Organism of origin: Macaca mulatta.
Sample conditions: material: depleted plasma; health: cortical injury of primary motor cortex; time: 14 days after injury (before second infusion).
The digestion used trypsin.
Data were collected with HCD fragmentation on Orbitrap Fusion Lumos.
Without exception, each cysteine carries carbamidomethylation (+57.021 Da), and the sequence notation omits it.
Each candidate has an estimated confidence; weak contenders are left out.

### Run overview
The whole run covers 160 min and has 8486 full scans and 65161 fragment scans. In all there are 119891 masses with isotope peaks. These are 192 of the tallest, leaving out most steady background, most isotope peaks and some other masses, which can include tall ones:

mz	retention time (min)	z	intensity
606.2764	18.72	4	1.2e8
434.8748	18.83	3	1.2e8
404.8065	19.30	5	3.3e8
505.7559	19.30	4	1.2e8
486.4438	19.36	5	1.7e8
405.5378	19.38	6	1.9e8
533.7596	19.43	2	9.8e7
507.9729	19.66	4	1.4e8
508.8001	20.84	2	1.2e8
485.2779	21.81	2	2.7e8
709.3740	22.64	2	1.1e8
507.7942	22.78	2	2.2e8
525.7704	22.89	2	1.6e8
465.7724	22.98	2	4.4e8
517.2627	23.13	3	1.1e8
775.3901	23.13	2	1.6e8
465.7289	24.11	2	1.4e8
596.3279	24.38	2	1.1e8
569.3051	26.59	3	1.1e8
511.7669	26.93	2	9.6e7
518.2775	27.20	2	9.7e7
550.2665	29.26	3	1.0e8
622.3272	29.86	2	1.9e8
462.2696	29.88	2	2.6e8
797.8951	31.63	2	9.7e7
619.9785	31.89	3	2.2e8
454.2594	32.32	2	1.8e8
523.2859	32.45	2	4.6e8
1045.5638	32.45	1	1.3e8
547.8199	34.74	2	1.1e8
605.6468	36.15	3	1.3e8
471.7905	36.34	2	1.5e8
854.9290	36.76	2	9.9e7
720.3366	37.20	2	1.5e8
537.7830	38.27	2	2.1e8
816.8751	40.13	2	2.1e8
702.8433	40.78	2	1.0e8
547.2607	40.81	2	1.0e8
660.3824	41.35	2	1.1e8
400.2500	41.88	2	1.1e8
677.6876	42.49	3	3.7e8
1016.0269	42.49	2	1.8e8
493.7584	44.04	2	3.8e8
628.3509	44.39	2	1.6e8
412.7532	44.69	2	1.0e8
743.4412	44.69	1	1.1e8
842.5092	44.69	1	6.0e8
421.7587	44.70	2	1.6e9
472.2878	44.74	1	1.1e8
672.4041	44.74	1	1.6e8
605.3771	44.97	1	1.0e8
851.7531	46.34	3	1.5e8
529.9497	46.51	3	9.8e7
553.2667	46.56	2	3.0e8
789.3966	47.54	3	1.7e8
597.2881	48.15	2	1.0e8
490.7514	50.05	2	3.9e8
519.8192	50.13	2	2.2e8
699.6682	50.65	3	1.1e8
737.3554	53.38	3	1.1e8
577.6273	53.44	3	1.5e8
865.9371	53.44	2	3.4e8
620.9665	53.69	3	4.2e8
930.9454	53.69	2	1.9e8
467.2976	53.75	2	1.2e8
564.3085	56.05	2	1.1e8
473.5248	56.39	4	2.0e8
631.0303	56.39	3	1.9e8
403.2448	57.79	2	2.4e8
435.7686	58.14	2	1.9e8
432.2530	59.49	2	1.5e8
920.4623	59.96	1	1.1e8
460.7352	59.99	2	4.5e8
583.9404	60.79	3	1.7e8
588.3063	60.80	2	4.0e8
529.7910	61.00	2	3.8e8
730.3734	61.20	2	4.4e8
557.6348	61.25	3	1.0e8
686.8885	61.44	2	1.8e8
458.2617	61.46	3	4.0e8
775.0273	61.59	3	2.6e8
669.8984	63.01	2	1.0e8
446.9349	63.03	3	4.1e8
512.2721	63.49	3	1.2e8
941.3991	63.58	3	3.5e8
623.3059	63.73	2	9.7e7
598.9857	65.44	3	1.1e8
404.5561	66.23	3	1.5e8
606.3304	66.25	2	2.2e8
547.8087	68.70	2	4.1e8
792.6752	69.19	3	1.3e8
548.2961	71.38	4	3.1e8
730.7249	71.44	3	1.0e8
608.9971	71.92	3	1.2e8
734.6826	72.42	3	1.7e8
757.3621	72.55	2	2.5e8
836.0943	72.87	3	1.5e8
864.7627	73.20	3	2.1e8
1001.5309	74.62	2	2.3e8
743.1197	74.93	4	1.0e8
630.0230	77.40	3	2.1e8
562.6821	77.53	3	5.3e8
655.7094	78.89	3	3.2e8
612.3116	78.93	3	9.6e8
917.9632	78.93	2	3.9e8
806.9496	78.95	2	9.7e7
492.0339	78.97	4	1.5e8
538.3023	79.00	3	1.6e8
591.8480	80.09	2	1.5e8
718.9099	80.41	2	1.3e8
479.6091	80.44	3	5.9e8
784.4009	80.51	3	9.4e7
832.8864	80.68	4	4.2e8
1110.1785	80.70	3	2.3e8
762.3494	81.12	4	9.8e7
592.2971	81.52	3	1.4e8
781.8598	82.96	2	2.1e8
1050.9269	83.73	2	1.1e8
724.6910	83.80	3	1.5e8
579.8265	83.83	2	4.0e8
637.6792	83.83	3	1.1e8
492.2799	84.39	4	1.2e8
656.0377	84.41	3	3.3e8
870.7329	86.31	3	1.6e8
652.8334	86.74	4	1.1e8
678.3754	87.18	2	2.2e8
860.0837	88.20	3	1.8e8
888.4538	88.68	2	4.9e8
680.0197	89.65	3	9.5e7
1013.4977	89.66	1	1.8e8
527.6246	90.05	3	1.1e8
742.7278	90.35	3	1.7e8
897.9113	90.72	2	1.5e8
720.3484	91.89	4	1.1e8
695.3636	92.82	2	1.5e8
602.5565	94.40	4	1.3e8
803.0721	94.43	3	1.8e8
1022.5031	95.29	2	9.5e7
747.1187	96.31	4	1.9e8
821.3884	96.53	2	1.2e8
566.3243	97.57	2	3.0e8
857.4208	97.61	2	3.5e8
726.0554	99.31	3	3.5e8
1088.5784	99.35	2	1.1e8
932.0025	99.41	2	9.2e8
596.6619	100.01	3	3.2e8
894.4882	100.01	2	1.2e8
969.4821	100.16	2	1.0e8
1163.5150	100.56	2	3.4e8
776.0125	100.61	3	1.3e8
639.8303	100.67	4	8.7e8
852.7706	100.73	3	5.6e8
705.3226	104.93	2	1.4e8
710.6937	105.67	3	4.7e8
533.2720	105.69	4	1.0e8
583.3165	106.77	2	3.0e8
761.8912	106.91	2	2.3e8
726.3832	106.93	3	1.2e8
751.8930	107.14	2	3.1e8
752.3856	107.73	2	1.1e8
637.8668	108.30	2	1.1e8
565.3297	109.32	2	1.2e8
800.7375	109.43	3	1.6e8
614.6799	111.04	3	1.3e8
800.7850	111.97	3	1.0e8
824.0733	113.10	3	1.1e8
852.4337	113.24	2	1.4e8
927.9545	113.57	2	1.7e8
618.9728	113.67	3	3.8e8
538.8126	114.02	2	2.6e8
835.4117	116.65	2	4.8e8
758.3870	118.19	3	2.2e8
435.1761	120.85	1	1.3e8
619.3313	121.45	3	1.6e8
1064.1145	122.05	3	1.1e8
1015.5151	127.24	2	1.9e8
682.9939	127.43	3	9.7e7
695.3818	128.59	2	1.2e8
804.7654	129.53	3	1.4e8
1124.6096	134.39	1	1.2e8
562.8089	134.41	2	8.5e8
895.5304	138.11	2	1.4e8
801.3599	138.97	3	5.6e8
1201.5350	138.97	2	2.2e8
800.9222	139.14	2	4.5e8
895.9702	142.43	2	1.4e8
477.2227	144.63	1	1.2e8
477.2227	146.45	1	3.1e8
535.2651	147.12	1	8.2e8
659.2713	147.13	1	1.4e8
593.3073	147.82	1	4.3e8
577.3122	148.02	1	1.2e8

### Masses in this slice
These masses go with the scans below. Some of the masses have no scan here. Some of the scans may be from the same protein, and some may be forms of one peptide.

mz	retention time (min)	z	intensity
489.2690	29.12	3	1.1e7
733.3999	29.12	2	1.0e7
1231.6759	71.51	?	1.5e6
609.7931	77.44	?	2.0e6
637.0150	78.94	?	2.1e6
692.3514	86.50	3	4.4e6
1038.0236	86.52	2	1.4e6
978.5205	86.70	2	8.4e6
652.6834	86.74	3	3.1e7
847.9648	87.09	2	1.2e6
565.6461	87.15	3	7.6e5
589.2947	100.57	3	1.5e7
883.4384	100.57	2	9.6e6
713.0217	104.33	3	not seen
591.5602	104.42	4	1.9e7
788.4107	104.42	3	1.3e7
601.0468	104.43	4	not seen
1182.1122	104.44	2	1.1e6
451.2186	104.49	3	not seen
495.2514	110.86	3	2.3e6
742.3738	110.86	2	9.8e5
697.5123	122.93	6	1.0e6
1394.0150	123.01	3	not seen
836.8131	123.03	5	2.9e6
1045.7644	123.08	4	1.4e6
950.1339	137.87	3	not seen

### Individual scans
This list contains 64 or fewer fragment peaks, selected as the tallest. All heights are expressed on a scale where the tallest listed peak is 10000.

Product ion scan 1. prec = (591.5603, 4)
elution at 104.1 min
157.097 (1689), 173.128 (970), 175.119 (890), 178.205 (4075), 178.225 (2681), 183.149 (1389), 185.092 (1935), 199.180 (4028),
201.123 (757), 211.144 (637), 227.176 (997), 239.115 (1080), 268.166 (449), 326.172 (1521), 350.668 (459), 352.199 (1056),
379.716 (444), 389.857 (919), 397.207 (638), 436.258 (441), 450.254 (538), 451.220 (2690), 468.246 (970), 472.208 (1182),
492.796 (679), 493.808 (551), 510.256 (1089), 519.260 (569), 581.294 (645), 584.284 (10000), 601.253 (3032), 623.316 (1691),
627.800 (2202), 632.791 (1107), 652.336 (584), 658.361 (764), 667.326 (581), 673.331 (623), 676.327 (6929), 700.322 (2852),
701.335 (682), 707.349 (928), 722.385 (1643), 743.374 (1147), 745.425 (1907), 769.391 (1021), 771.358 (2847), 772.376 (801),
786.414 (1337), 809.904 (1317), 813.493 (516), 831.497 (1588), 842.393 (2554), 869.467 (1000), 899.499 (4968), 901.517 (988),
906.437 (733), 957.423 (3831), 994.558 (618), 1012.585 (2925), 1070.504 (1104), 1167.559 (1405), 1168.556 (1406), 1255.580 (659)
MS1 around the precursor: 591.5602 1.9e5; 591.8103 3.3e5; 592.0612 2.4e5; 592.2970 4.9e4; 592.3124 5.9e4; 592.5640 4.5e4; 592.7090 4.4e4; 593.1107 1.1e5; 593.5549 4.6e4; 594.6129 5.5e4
Interpretation: LLQDKFPGIPSPLDAAVECHR (very high)
Assigned peaks:
mz,ion
157.097,internal-PS-CO
175.119,y1
183.149,internal-IP-CO
185.092,internal-PS
199.180,a2
211.144,internal-IP
227.176,b2
268.166,internal-PGI
326.172,internal-PLD
350.668,y5++
389.857,y10+++
397.207,internal-PLDA
450.254,b8++
451.220,y12+++
468.246,internal-PLDAA
472.208,y3
510.256,internal-PSPLD
519.260,internal-QDKF
581.294,internal-PSPLDA
584.284,y10++
601.253,y4
627.800,y11++
667.326,y12-H2O++
676.327,y12++
700.322,y5
745.425,b6
771.358,y6
809.904,y15++
842.393,y7
899.499,b8
957.423,y8
1012.585,b9
1070.504,y9
1167.559,y10
1168.556,y10 iso1

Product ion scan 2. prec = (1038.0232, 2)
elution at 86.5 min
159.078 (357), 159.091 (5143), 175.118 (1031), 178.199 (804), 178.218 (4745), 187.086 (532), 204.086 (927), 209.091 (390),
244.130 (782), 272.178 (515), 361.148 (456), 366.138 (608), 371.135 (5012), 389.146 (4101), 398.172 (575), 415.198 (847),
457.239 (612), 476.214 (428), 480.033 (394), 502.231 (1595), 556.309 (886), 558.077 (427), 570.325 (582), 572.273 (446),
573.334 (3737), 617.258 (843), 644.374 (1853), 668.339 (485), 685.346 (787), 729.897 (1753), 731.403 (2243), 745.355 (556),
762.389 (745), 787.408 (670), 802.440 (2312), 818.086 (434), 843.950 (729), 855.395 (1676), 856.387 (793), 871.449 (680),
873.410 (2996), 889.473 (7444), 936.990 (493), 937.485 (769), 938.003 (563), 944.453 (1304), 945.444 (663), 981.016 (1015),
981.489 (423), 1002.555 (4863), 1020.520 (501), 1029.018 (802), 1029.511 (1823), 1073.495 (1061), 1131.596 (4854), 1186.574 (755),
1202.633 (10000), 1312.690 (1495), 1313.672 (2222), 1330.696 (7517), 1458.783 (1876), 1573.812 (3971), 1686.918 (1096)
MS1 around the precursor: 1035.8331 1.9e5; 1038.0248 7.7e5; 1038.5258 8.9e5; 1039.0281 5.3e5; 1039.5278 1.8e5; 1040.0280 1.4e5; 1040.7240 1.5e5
Interpretation: DSWLDKQAEISASAPTSLR (very high)
Assigned peaks:
mz,ion
159.078,internal-SA
159.091,Imm-W
175.118,y1
244.130,internal-DK
361.148,a3
371.135,b3-H2O
389.146,b3
415.198,internal-WLD
457.239,internal-KQAE
502.231,b4
556.309,y5-NH3
573.334,y5
617.258,b5
644.374,y6
729.897,y14++
731.403,y7
745.355,b6
787.408,y15++
802.440,y8
843.950,y16++
855.395,b7-H2O
856.387,b7-NH3
871.449,y9-H2O
873.410,b7
889.473,y9
936.990,y17++
937.485,y17++ iso1
944.453,b8
1002.555,y10
1029.018,prec-H2O++
1029.511,prec-NH3++
1073.495,b9
1131.596,y11
1186.574,b10
1202.633,y12
1312.690,y13-H2O
1313.672,y13-NH3
1330.696,y13
1458.783,y14
1573.812,y15
1686.918,y16

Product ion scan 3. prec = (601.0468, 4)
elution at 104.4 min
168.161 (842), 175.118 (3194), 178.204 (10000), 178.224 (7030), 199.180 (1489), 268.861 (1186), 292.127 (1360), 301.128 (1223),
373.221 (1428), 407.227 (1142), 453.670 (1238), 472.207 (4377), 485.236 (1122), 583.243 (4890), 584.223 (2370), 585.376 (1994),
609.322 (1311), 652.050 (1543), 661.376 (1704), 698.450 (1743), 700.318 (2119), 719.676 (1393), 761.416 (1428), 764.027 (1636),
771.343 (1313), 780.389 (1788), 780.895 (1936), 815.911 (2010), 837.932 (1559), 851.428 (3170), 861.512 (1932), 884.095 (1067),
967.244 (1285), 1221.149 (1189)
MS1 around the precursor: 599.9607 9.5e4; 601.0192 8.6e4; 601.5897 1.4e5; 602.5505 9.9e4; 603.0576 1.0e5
Interpretation: LLQDKFPGIPSPLDAAVECHR + a calcium ion in place of two protons (+37.947 Da) (site open) (low)
Assigned peaks:
mz,ion
175.118,y1
199.180,a2
292.127,y4-H2O++
301.128,y4++
373.221,internal-KFP
472.207,y3
583.243,y4-H2O
584.223,y4-NH3
700.318,y5
780.389,b14++
780.895,b14++ iso1
815.911,b15++
851.428,b16++

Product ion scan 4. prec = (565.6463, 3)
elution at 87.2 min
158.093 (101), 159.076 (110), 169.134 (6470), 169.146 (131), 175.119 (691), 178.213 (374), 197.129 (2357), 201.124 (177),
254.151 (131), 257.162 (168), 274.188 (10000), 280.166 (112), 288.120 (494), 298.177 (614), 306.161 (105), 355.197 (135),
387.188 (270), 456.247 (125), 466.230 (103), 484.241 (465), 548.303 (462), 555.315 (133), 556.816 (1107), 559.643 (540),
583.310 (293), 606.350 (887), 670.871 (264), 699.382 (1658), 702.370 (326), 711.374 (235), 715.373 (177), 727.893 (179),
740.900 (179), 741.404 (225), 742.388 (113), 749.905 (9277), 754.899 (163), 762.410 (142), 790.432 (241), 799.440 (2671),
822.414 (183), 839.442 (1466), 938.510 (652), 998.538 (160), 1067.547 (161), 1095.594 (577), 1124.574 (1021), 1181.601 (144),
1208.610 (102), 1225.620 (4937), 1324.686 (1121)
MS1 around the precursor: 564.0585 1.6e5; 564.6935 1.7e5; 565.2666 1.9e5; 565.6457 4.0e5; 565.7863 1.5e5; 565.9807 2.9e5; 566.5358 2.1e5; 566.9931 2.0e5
Interpretation: PVTGEVPPRYPLDVR (very high)
Assigned peaks:
mz,ion
158.093,y1-NH3
159.076,internal-TG
169.134,a2
175.119,y1
197.129,b2
201.124,internal-VT
257.162,y2-NH3
274.188,y2
280.166,b3-H2O
288.120,internal-TGE
298.177,b3
355.197,b4
387.188,internal-VTGE
456.247,a5
466.230,b5-H2O
484.241,b5
548.303,y9-NH3++
555.315,a6
556.816,y9++
559.643,prec-H2O+++
583.310,b6
606.350,y10++
670.871,y11++
699.382,y12++
702.370,b13-H2O++
711.374,b13++
740.900,y13-H2O++
741.404,y13-H2O++ iso1
742.388,internal-PRYPLD
749.905,y13++
762.410,y6
790.432,y14-H2O++
799.440,y14++
998.538,y8-NH3
1095.594,y9-NH3

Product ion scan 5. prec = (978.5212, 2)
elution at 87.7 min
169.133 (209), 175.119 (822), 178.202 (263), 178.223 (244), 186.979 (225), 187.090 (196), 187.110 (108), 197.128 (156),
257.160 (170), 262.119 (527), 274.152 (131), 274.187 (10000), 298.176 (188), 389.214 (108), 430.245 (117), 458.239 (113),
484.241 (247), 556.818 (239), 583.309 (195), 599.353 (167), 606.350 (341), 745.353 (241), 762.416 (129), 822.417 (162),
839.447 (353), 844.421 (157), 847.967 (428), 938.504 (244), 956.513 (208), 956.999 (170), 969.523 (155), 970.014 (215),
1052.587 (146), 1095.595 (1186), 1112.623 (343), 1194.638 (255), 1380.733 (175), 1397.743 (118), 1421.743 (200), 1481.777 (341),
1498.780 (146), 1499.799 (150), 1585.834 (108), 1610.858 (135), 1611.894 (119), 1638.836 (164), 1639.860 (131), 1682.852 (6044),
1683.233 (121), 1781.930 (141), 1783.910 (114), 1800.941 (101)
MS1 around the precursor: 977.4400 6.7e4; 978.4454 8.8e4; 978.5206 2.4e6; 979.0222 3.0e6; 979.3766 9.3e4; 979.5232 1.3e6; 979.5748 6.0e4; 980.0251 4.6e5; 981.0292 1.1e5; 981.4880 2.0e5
Relative to scan 4, the neutral mass is about 261.11 Da heavier. Shared peaks include that scan's y1, y2, y6, y9++ and y10++. Shifted by that mass: scan 4's b2 to 458.239 (b4 here), b5 to 745.353 (b7 here), b6 to 844.421 (b8 here).
Interpretation: FNPVTGEVPPRYPLDVR (very high)
Assigned peaks:
mz,ion
169.133,internal-PV-CO
175.119,y1
197.128,internal-PV
257.160,y2-NH3
262.119,b2
274.187,y2
298.176,internal-PVT
389.214,y3
430.245,a4
458.239,b4
484.241,internal-PVTGE
556.818,y9++
583.309,internal-PVTGEV
599.353,y5
606.350,y10++
745.353,b7
762.416,y6
839.447,y15-NH3++
844.421,b8
847.967,y15++
969.523,prec-H2O++
970.014,prec-NH3++
1095.595,y9-NH3
1112.623,y9
1194.638,b11
1380.733,y12-NH3
1397.743,y12
1481.777,y13-NH3
1682.852,b15
1781.930,b16

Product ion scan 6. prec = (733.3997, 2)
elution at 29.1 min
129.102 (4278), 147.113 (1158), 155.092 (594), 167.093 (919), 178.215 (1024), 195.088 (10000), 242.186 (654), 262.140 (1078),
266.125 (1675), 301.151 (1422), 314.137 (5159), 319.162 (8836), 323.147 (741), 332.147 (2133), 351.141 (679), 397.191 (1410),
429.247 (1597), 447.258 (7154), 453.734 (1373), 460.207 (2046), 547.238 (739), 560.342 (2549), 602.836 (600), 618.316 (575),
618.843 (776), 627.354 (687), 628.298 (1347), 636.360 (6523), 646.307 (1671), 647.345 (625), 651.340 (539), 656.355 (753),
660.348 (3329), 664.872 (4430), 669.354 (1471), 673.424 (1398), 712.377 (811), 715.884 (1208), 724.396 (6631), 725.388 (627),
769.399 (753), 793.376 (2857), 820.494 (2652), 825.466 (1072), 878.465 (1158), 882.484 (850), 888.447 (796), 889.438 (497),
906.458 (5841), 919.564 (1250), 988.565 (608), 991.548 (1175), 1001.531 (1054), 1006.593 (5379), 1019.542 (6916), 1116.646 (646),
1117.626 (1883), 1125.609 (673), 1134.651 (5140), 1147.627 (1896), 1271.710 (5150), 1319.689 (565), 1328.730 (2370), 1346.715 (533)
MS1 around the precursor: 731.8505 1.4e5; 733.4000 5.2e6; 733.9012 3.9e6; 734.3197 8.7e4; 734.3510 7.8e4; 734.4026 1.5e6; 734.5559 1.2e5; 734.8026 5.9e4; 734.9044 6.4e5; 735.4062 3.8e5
Interpretation: HGHQSVFLIKGDK (very high)
Assigned peaks:
mz,ion
129.102,y1-H2O
147.113,y1
167.093,a2
195.088,b2
242.186,internal-IK
262.140,y2
266.125,internal-HQ
301.151,y3-H2O
314.137,b3-H2O
319.162,y3
323.147,internal-GHQ
332.147,b3
397.191,b7++
429.247,y4-H2O
447.258,y4
453.734,b8++
460.207,b4
547.238,b5
560.342,y5
602.836,b11++
618.316,a6
627.354,y11-H2O++
628.298,b6-H2O
636.360,y11++
646.307,b6
651.340,b12-H2O++
656.355,y12-NH3++
660.348,b12++
664.872,y12++
673.424,y6
724.396,prec-H2O++
793.376,b7
820.494,y7
878.465,a8
888.447,b8-H2O
889.438,b8-NH3
906.458,b8
919.564,y8
991.548,a9
1001.531,b9-H2O
1006.593,y9
1019.542,b9
1116.646,y10-H2O
1117.626,y10-NH3
1134.651,y10
1271.710,y11
1319.689,b12
1328.730,y12

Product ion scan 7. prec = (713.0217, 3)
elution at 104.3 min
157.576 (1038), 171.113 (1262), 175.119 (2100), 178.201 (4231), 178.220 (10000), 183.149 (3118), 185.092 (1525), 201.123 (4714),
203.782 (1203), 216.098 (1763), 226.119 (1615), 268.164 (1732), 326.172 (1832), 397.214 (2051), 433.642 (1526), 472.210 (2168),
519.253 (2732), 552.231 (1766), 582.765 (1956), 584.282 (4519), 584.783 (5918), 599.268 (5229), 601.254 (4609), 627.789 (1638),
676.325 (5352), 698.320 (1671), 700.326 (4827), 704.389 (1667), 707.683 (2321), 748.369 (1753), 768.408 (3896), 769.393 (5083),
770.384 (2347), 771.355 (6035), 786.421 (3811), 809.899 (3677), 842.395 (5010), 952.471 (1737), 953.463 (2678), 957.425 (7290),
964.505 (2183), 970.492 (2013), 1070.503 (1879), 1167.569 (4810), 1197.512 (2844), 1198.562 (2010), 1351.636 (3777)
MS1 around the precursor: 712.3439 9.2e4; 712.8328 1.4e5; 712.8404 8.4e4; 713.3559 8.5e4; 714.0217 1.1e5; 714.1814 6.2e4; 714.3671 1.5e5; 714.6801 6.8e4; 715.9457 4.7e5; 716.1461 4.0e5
Relative to scan 1, the neutral mass is about 226.17 Da lighter. Recurring here: scan 1's y7, y8, y9, y10, y10++, y11++, y12++ and y15++. Shifted by that mass: that scan's b6 to 519.253 (b4 here), b9 to 786.421 (b7 here).
Interpretation: QDKFPGIPSPLDAAVECHR (very high)
Assigned peaks:
mz,ion
171.113,internal-GI
175.119,y1
185.092,internal-PS
216.098,a2
268.164,internal-PGI
326.172,internal-PLD
472.210,y3
519.253,b4
584.282,y10++
584.783,y10++ iso1
601.254,y4
627.789,y11++
676.325,y12++
700.326,y5
768.408,b7-H2O
769.393,b7-NH3
771.355,y6
786.421,b7
809.899,y15++
842.395,y7
952.471,b9-H2O
953.463,b9-NH3
957.425,y8
970.492,b9
1070.503,y9
1167.569,y10
1351.636,y12

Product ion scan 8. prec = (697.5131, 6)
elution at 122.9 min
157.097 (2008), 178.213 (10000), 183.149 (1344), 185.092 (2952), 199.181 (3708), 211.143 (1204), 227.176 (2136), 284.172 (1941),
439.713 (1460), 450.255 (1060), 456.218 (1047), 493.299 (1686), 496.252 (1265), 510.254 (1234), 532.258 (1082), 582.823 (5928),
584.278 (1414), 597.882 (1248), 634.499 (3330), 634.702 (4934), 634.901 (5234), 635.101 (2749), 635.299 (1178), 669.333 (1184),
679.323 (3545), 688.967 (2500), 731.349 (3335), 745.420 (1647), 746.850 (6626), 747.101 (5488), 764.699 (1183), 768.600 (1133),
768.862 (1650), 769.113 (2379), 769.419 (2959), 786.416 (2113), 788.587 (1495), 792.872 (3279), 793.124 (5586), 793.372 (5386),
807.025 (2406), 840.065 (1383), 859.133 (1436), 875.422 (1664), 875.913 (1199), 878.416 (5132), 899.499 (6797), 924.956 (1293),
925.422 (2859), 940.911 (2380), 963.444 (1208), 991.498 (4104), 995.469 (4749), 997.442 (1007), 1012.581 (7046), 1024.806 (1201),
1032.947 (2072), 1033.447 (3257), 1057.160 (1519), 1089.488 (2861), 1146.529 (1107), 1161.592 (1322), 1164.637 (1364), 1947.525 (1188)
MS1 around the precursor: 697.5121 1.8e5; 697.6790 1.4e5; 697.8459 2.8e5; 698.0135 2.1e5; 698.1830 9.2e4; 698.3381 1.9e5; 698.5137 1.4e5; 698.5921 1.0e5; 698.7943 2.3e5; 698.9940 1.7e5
Against scan 1, this peptide measures about 1816.82 Da heavier. The peaks in common include scan 1's b2, b6, b8, b8++ and b9. Shifted by that mass, divided by the ion's charge: that scan's y10+++ to 995.469 (y26+++ here).
Interpretation: LLQDKFPGIPSPLDAAVECHRGECQAEGILFFQGDHK (high)
Assigned peaks:
mz,ion
199.181,a2
227.176,b2
284.172,y2
439.713,y7++
450.255,b8++
456.218,y4
496.252,y8++
510.254,internal-PSPLD
584.278,y5
731.349,y6
745.420,b6
878.416,y7
899.499,b8
925.422,y24+++
991.498,y8
995.469,y26+++
1012.581,b9
1161.592,y10

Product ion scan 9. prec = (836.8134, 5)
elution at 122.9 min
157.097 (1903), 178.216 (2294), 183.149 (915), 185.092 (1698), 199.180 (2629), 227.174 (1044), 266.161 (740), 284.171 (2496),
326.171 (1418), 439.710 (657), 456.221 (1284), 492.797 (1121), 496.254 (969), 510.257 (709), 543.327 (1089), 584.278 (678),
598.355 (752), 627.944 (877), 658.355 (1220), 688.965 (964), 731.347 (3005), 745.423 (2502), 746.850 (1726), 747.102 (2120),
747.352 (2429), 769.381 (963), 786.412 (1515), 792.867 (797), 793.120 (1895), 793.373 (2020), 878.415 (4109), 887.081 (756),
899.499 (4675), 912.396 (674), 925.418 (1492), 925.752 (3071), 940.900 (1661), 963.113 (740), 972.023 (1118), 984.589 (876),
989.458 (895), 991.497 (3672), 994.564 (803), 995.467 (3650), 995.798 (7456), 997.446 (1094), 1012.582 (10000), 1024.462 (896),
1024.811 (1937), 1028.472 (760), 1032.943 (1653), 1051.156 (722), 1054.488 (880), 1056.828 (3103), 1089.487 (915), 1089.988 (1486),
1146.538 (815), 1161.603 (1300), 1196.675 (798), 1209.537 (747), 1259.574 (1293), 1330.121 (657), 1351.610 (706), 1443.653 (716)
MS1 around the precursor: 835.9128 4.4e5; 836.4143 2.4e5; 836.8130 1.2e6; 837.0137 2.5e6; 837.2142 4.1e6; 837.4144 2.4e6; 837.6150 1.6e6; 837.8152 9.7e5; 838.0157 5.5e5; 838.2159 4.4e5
Same neutral mass as scan 8, in a different charge state and at about the same time. Recurring here: that scan's y6, y7, y7++, y8, y8++, y10, y24+++ and y26+++.
Interpretation: LLQDKFPGIPSPLDAAVECHRGECQAEGILFFQGDHK (very high)
Assigned peaks:
mz,ion
157.097,internal-PS-CO
185.092,internal-PS
199.180,a2
227.174,b2
266.161,y2-H2O
284.171,y2
326.171,internal-PLD
439.710,y7++
456.221,y4
496.254,y8++
510.257,internal-PSPLD
584.278,y5
598.355,b5
731.347,y6
745.423,b6
878.415,y7
887.081,y23+++
899.499,b8
925.418,y24+++
925.752,y24+++ iso1
963.113,y25+++
984.589,a9
991.497,y8
994.564,b9-H2O
995.467,y26+++
995.798,y26+++ iso1
1012.582,b9
1056.828,y28+++
1161.603,y10
1196.675,b11
1209.537,y20++
1330.121,y23++

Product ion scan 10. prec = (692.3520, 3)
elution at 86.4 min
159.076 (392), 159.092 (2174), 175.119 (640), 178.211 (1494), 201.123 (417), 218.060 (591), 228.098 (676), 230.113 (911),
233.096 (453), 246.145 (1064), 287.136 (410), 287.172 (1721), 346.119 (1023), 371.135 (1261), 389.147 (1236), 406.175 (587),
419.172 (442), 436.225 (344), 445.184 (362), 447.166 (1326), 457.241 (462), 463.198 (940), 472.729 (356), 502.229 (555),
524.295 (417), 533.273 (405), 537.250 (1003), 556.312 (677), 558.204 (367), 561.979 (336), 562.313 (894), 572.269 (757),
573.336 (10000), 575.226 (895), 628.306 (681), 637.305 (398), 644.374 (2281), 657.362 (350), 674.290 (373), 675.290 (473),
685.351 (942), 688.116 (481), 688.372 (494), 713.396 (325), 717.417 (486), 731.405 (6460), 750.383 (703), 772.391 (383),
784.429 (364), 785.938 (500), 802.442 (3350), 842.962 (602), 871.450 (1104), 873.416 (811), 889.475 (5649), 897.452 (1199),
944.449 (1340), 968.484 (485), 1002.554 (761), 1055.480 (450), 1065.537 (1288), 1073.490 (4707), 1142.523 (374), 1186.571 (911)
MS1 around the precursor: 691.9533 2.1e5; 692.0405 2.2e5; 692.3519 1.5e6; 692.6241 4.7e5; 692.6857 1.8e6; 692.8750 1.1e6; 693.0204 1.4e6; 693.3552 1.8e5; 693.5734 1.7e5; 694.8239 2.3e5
The same neutral mass as scan 2, in a different charge state and at about the same time. The peaks in common include that scan's b10, y1, y5, y6, y7, y8, y9 and y10.
Interpretation: DSWLDKQAEISASAPTSLR (very high)
Assigned peaks:
mz,ion
159.076,internal-SA
159.092,Imm-W
175.119,y1
201.123,internal-IS
230.113,internal-ASA
287.172,y5++
371.135,b3-H2O
389.147,b3
457.241,internal-KQAE
472.729,b8++
502.229,b4
537.250,b9++
556.312,y5-NH3
573.336,y5
628.306,b11-H2O++
637.305,b11++
644.374,y6
713.396,y7-H2O
731.405,y7
784.429,y8-H2O
802.442,y8
873.416,b7
889.475,y9
944.449,b8
1002.554,y10
1055.480,b9-H2O
1073.490,b9
1186.571,b10

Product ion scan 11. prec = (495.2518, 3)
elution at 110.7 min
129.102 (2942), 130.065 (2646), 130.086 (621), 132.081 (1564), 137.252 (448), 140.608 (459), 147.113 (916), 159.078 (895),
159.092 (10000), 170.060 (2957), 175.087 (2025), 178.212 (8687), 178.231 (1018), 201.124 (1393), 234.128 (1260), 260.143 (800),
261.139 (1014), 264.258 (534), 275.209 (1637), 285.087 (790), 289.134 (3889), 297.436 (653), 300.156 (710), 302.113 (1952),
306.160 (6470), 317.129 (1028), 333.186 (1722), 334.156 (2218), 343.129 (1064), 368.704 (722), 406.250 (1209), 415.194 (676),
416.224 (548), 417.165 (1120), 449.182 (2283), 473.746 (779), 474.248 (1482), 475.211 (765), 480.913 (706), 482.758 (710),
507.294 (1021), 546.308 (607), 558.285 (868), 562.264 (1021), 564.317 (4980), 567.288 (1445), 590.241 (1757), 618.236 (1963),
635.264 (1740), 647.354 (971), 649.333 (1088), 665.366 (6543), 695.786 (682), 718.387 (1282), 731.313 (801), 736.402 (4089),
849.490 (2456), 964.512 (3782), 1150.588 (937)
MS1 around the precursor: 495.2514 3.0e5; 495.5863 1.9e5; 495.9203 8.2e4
Interpretation: WFWDLATGTMKK (very high)
Assigned peaks:
mz,ion
129.102,y1-H2O
130.086,y1-NH3
147.113,y1
159.078,internal-TG
159.092,Imm-W
260.143,internal-MK
275.209,y2
300.156,internal-DLA
302.113,internal-WD
306.160,a2
333.186,y6++
334.156,b2
368.704,y7++
406.250,y3
449.182,internal-FWD
474.248,y9-NH3++
482.758,y9++
507.294,y4
546.308,y5-H2O
562.264,internal-FWDL
564.317,y5
567.288,y10-NH3++
635.264,b4
647.354,y6-H2O
649.333,y11++
665.366,y6
718.387,y7-H2O
736.402,y7
849.490,y8
964.512,y9
1150.588,y10

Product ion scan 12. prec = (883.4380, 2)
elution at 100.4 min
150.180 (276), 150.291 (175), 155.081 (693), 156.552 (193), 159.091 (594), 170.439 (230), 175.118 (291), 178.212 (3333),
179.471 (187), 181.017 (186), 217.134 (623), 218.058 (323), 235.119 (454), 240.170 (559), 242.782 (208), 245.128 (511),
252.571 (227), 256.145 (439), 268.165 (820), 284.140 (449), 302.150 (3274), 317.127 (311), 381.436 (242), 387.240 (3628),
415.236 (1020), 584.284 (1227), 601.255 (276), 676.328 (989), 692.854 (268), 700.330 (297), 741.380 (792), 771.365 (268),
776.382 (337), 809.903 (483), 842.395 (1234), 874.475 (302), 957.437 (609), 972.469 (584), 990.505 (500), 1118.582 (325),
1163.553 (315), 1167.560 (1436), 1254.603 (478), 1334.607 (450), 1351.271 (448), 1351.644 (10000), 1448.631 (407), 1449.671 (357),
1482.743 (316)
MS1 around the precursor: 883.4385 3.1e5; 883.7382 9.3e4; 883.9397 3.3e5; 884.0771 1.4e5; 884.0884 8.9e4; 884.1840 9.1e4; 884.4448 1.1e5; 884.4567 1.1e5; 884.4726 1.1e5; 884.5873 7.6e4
Compared with scan 7, the neutral mass is about 371.18 Da lighter. Recurring here: scan 7's y6, y7, y8, y10, y10++, y12, y12++ and y15++. Moved by the same mass: scan 7's b7 to 415.236 (b4 here).
Interpretation: FPGIPSPLDAAVECHR (very high)
Assigned peaks:
mz,ion
155.081,internal-PG
175.118,y1
217.134,a2
245.128,b2
268.165,internal-PGI
284.140,b3-H2O
302.150,b3
387.240,a4
415.236,b4
584.284,y10++
601.255,y4
676.328,y12++
700.330,y5
771.365,y6
809.903,y15++
842.395,y7
957.437,y8
1167.560,y10
1254.603,y11
1334.607,y12-NH3
1351.644,y12

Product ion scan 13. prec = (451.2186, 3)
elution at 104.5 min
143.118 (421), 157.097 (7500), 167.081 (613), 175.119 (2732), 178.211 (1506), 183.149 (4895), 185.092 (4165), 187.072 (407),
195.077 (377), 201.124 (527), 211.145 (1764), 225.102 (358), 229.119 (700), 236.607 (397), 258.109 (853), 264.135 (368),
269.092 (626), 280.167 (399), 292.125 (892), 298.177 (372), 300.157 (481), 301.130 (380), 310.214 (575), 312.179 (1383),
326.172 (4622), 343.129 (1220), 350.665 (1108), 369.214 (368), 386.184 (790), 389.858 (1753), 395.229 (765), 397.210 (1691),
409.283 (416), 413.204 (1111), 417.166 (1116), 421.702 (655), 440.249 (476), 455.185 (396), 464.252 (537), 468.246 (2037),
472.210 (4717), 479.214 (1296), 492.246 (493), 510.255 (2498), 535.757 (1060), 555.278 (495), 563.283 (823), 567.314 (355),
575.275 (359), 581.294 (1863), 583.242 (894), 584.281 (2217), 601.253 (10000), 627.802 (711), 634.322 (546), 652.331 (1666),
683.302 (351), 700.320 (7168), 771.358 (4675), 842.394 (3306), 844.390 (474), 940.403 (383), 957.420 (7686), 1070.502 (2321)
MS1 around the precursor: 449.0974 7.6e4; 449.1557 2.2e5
Against scan 12, this peptide measures about 414.23 Da lighter. Recurring here: scan 12's y1, y4, y5, y6, y7, y8 and y10++.
Interpretation: PSPLDAAVECHR (very high)
Assigned peaks:
mz,ion
157.097,a2
167.081,b2-H2O
175.119,y1
183.149,internal-PL-CO
185.092,b2
187.072,internal-DA
201.124,internal-LD-CO
211.145,internal-PL
229.119,internal-LD
236.607,y3++
258.109,internal-DAA
264.135,b3-H2O
280.167,internal-SPL-H2O
292.125,y4-H2O++
298.177,internal-SPL
300.157,internal-LDA
301.130,y4++
312.179,y2
326.172,internal-PLD
350.665,y5++
386.184,y6++
389.858,y10+++
395.229,b4
397.210,internal-PLDA
413.204,internal-SPLD
421.702,y7++
455.185,y3-NH3
468.246,internal-PLDAA
472.210,y3
479.214,y8++
492.246,b5-H2O
510.255,b5
535.757,y9++
563.283,b6-H2O
567.314,internal-PLDAAV
575.275,y10-H2O++
581.294,b6
583.242,y4-H2O
584.281,y10++
601.253,y4
627.802,y11++
634.322,b7-H2O
652.331,b7
700.320,y5
771.358,y6
842.394,y7
940.403,y8-NH3
957.420,y8
1070.502,y9

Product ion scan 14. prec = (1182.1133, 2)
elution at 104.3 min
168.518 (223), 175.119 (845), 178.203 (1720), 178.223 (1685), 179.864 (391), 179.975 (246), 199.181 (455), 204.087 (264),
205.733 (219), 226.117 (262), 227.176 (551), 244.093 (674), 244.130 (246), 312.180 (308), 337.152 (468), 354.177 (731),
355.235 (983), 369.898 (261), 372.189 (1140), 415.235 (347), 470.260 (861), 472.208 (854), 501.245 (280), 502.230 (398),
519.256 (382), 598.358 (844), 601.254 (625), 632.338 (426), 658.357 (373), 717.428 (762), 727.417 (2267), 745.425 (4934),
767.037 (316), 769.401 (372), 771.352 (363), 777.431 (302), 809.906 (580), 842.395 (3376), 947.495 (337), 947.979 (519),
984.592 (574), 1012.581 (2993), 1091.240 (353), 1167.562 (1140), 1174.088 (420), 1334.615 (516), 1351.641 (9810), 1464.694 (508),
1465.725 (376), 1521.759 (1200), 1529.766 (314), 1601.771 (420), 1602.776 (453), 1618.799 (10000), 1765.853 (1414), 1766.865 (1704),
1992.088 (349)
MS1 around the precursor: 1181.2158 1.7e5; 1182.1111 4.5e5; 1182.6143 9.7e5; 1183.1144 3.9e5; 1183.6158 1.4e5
Same neutral mass as scan 1, in a different charge state and at about the same time. Recurring here: that scan's b9, y1, y3, y4, y6, y7, y10 and y15++.
Interpretation: LLQDKFPGIPSPLDAAVECHR (very high)
Assigned peaks:
mz,ion
175.119,y1
199.181,a2
227.176,b2
244.093,internal-QD
244.130,internal-DK
312.180,y2
355.235,b3
372.189,internal-QDK
415.235,internal-FPGI
470.260,b4
472.208,y3
519.256,internal-QDKF
598.358,b5
601.254,y4
717.428,a6
727.417,b6-H2O
745.425,b6
771.352,y6
809.906,y15++
842.395,y7
947.495,y17++
984.592,a9
1012.581,b9
1167.562,y10
1334.615,y12-NH3
1351.641,y12
1521.759,y14
1601.771,y15-NH3
1602.776,y15-NH3 iso1
1618.799,y15
1765.853,y16
1766.865,y16 iso1

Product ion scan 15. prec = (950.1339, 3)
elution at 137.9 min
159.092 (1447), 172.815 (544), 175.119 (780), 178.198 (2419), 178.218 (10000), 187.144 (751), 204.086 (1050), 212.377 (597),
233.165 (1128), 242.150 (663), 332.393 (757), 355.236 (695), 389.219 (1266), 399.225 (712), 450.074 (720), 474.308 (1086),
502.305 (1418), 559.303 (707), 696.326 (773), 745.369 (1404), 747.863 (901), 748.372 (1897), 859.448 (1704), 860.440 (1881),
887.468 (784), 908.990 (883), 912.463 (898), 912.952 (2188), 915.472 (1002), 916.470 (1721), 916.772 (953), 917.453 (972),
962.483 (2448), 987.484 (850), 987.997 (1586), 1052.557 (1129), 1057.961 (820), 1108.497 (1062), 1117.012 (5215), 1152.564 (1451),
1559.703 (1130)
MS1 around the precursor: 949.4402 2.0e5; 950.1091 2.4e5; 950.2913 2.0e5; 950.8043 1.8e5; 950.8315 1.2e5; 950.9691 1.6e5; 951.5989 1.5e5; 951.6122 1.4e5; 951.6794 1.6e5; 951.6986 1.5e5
Interpretation: LFLGALPGEDSSTSFCLHGLWAQGQR as its M+1 isotope (high)
Assigned peaks:
mz,ion
159.092,Imm-W
175.119,y1
233.165,a2
242.150,internal-LGA
355.236,internal-LGAL
389.219,internal-FLGA
474.308,a5
502.305,b5
559.303,y5
745.369,y6
915.472,y8
916.470,y8 iso1
1052.557,y9
1108.497,y20-NH3++
1117.012,y20++

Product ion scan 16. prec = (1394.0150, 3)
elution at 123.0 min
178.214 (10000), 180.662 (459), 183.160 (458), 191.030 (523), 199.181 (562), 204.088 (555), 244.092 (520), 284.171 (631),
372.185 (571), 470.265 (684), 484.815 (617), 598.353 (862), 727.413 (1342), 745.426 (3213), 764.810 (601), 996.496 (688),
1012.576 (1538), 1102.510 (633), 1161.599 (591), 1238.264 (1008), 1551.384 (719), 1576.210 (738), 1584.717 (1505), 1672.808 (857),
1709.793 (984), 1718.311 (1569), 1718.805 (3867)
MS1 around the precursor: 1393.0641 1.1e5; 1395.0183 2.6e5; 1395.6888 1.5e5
Same neutral mass as scan 9, in a different charge state and at about the same time. Shared peaks include scan 9's b5, b6, b9, y2 and y10.
Interpretation: LLQDKFPGIPSPLDAAVECHRGECQAEGILFFQGDHK (low)
Assigned peaks:
mz,ion
199.181,a2
284.171,y2
372.185,internal-QDK
470.265,b4
598.353,b5
727.413,b6-H2O
745.426,b6
1012.576,b9
1161.599,y10
1576.210,y28-NH3++
1584.717,y28++
1709.793,y31-NH3++
1718.311,y31++
1718.805,y31++ iso1

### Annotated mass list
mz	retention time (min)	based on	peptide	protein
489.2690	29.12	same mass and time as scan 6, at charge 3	HGHQSVFLIKGDK	Hemopexin (G7NE15)
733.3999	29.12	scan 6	HGHQSVFLIKGDK	Hemopexin (G7NE15)
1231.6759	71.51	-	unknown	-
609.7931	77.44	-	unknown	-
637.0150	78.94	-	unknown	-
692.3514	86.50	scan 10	DSWLDKQAEISASAPTSLR	SHBG
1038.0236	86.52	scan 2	DSWLDKQAEISASAPTSLR	SHBG
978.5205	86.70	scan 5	FNPVTGEVPPRYPLDVR	Hemopexin (G7NE15)
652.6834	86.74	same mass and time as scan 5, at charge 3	FNPVTGEVPPRYPLDVR	Hemopexin (G7NE15)
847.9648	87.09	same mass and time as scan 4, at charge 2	PVTGEVPPRYPLDVR	Hemopexin (G7NE15)
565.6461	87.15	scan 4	PVTGEVPPRYPLDVR	Hemopexin (G7NE15)
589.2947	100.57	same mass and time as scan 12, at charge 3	FPGIPSPLDAAVECHR	Hemopexin (G7NE15)
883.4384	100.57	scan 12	FPGIPSPLDAAVECHR	Hemopexin (G7NE15)
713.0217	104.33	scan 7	QDKFPGIPSPLDAAVECHR	Hemopexin (G7NE15)
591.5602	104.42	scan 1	LLQDKFPGIPSPLDAAVECHR	Hemopexin (G7NE15)
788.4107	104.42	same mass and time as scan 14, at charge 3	LLQDKFPGIPSPLDAAVECHR	Hemopexin (G7NE15)
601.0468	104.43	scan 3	LLQDKFPGIPSPLDAAVECHR with a calcium ion in place of two protons (+37.947 Da); the site is not settled (only a guess)	Hemopexin (G7NE15), if the peptide is right
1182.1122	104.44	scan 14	LLQDKFPGIPSPLDAAVECHR	Hemopexin (G7NE15)
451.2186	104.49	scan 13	PSPLDAAVECHR	Hemopexin (G7NE15)
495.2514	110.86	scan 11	WFWDLATGTMKK	Hemopexin (G7NE15)
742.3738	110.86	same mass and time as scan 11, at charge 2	WFWDLATGTMKK	Hemopexin (G7NE15)
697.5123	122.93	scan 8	LLQDKFPGIPSPLDAAVECHRGECQAEGILFFQGDHK	Hemopexin (G7NE15)
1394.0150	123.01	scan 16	LLQDKFPGIPSPLDAAVECHRGECQAEGILFFQGDHK (uncertain)	Hemopexin (G7NE15), if the peptide is right
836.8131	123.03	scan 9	LLQDKFPGIPSPLDAAVECHRGECQAEGILFFQGDHK	Hemopexin (G7NE15)
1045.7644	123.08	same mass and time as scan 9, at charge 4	LLQDKFPGIPSPLDAAVECHRGECQAEGILFFQGDHK	Hemopexin (G7NE15)
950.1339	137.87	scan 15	LFLGALPGEDSSTSFCLHGLWAQGQR as its M+1 isotope	SHBG

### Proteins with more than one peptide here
- Scans 1, 4, 5, 6, 7, 8, 9, 11, 12, 13 and 14: 9 peptides of Hemopexin (EGK_06541, G7NE15). These scans cover residues 103-115, 131-179 and 209-225 of its 462 residues. Scans 3 and 16 may belong here too.
- Scans 2, 10 and 15: 2 peptides of Sex hormone-binding globulin (SHBG, F6Z7P7). These scans cover residues 290-308 and 440-465 of its 495 residues.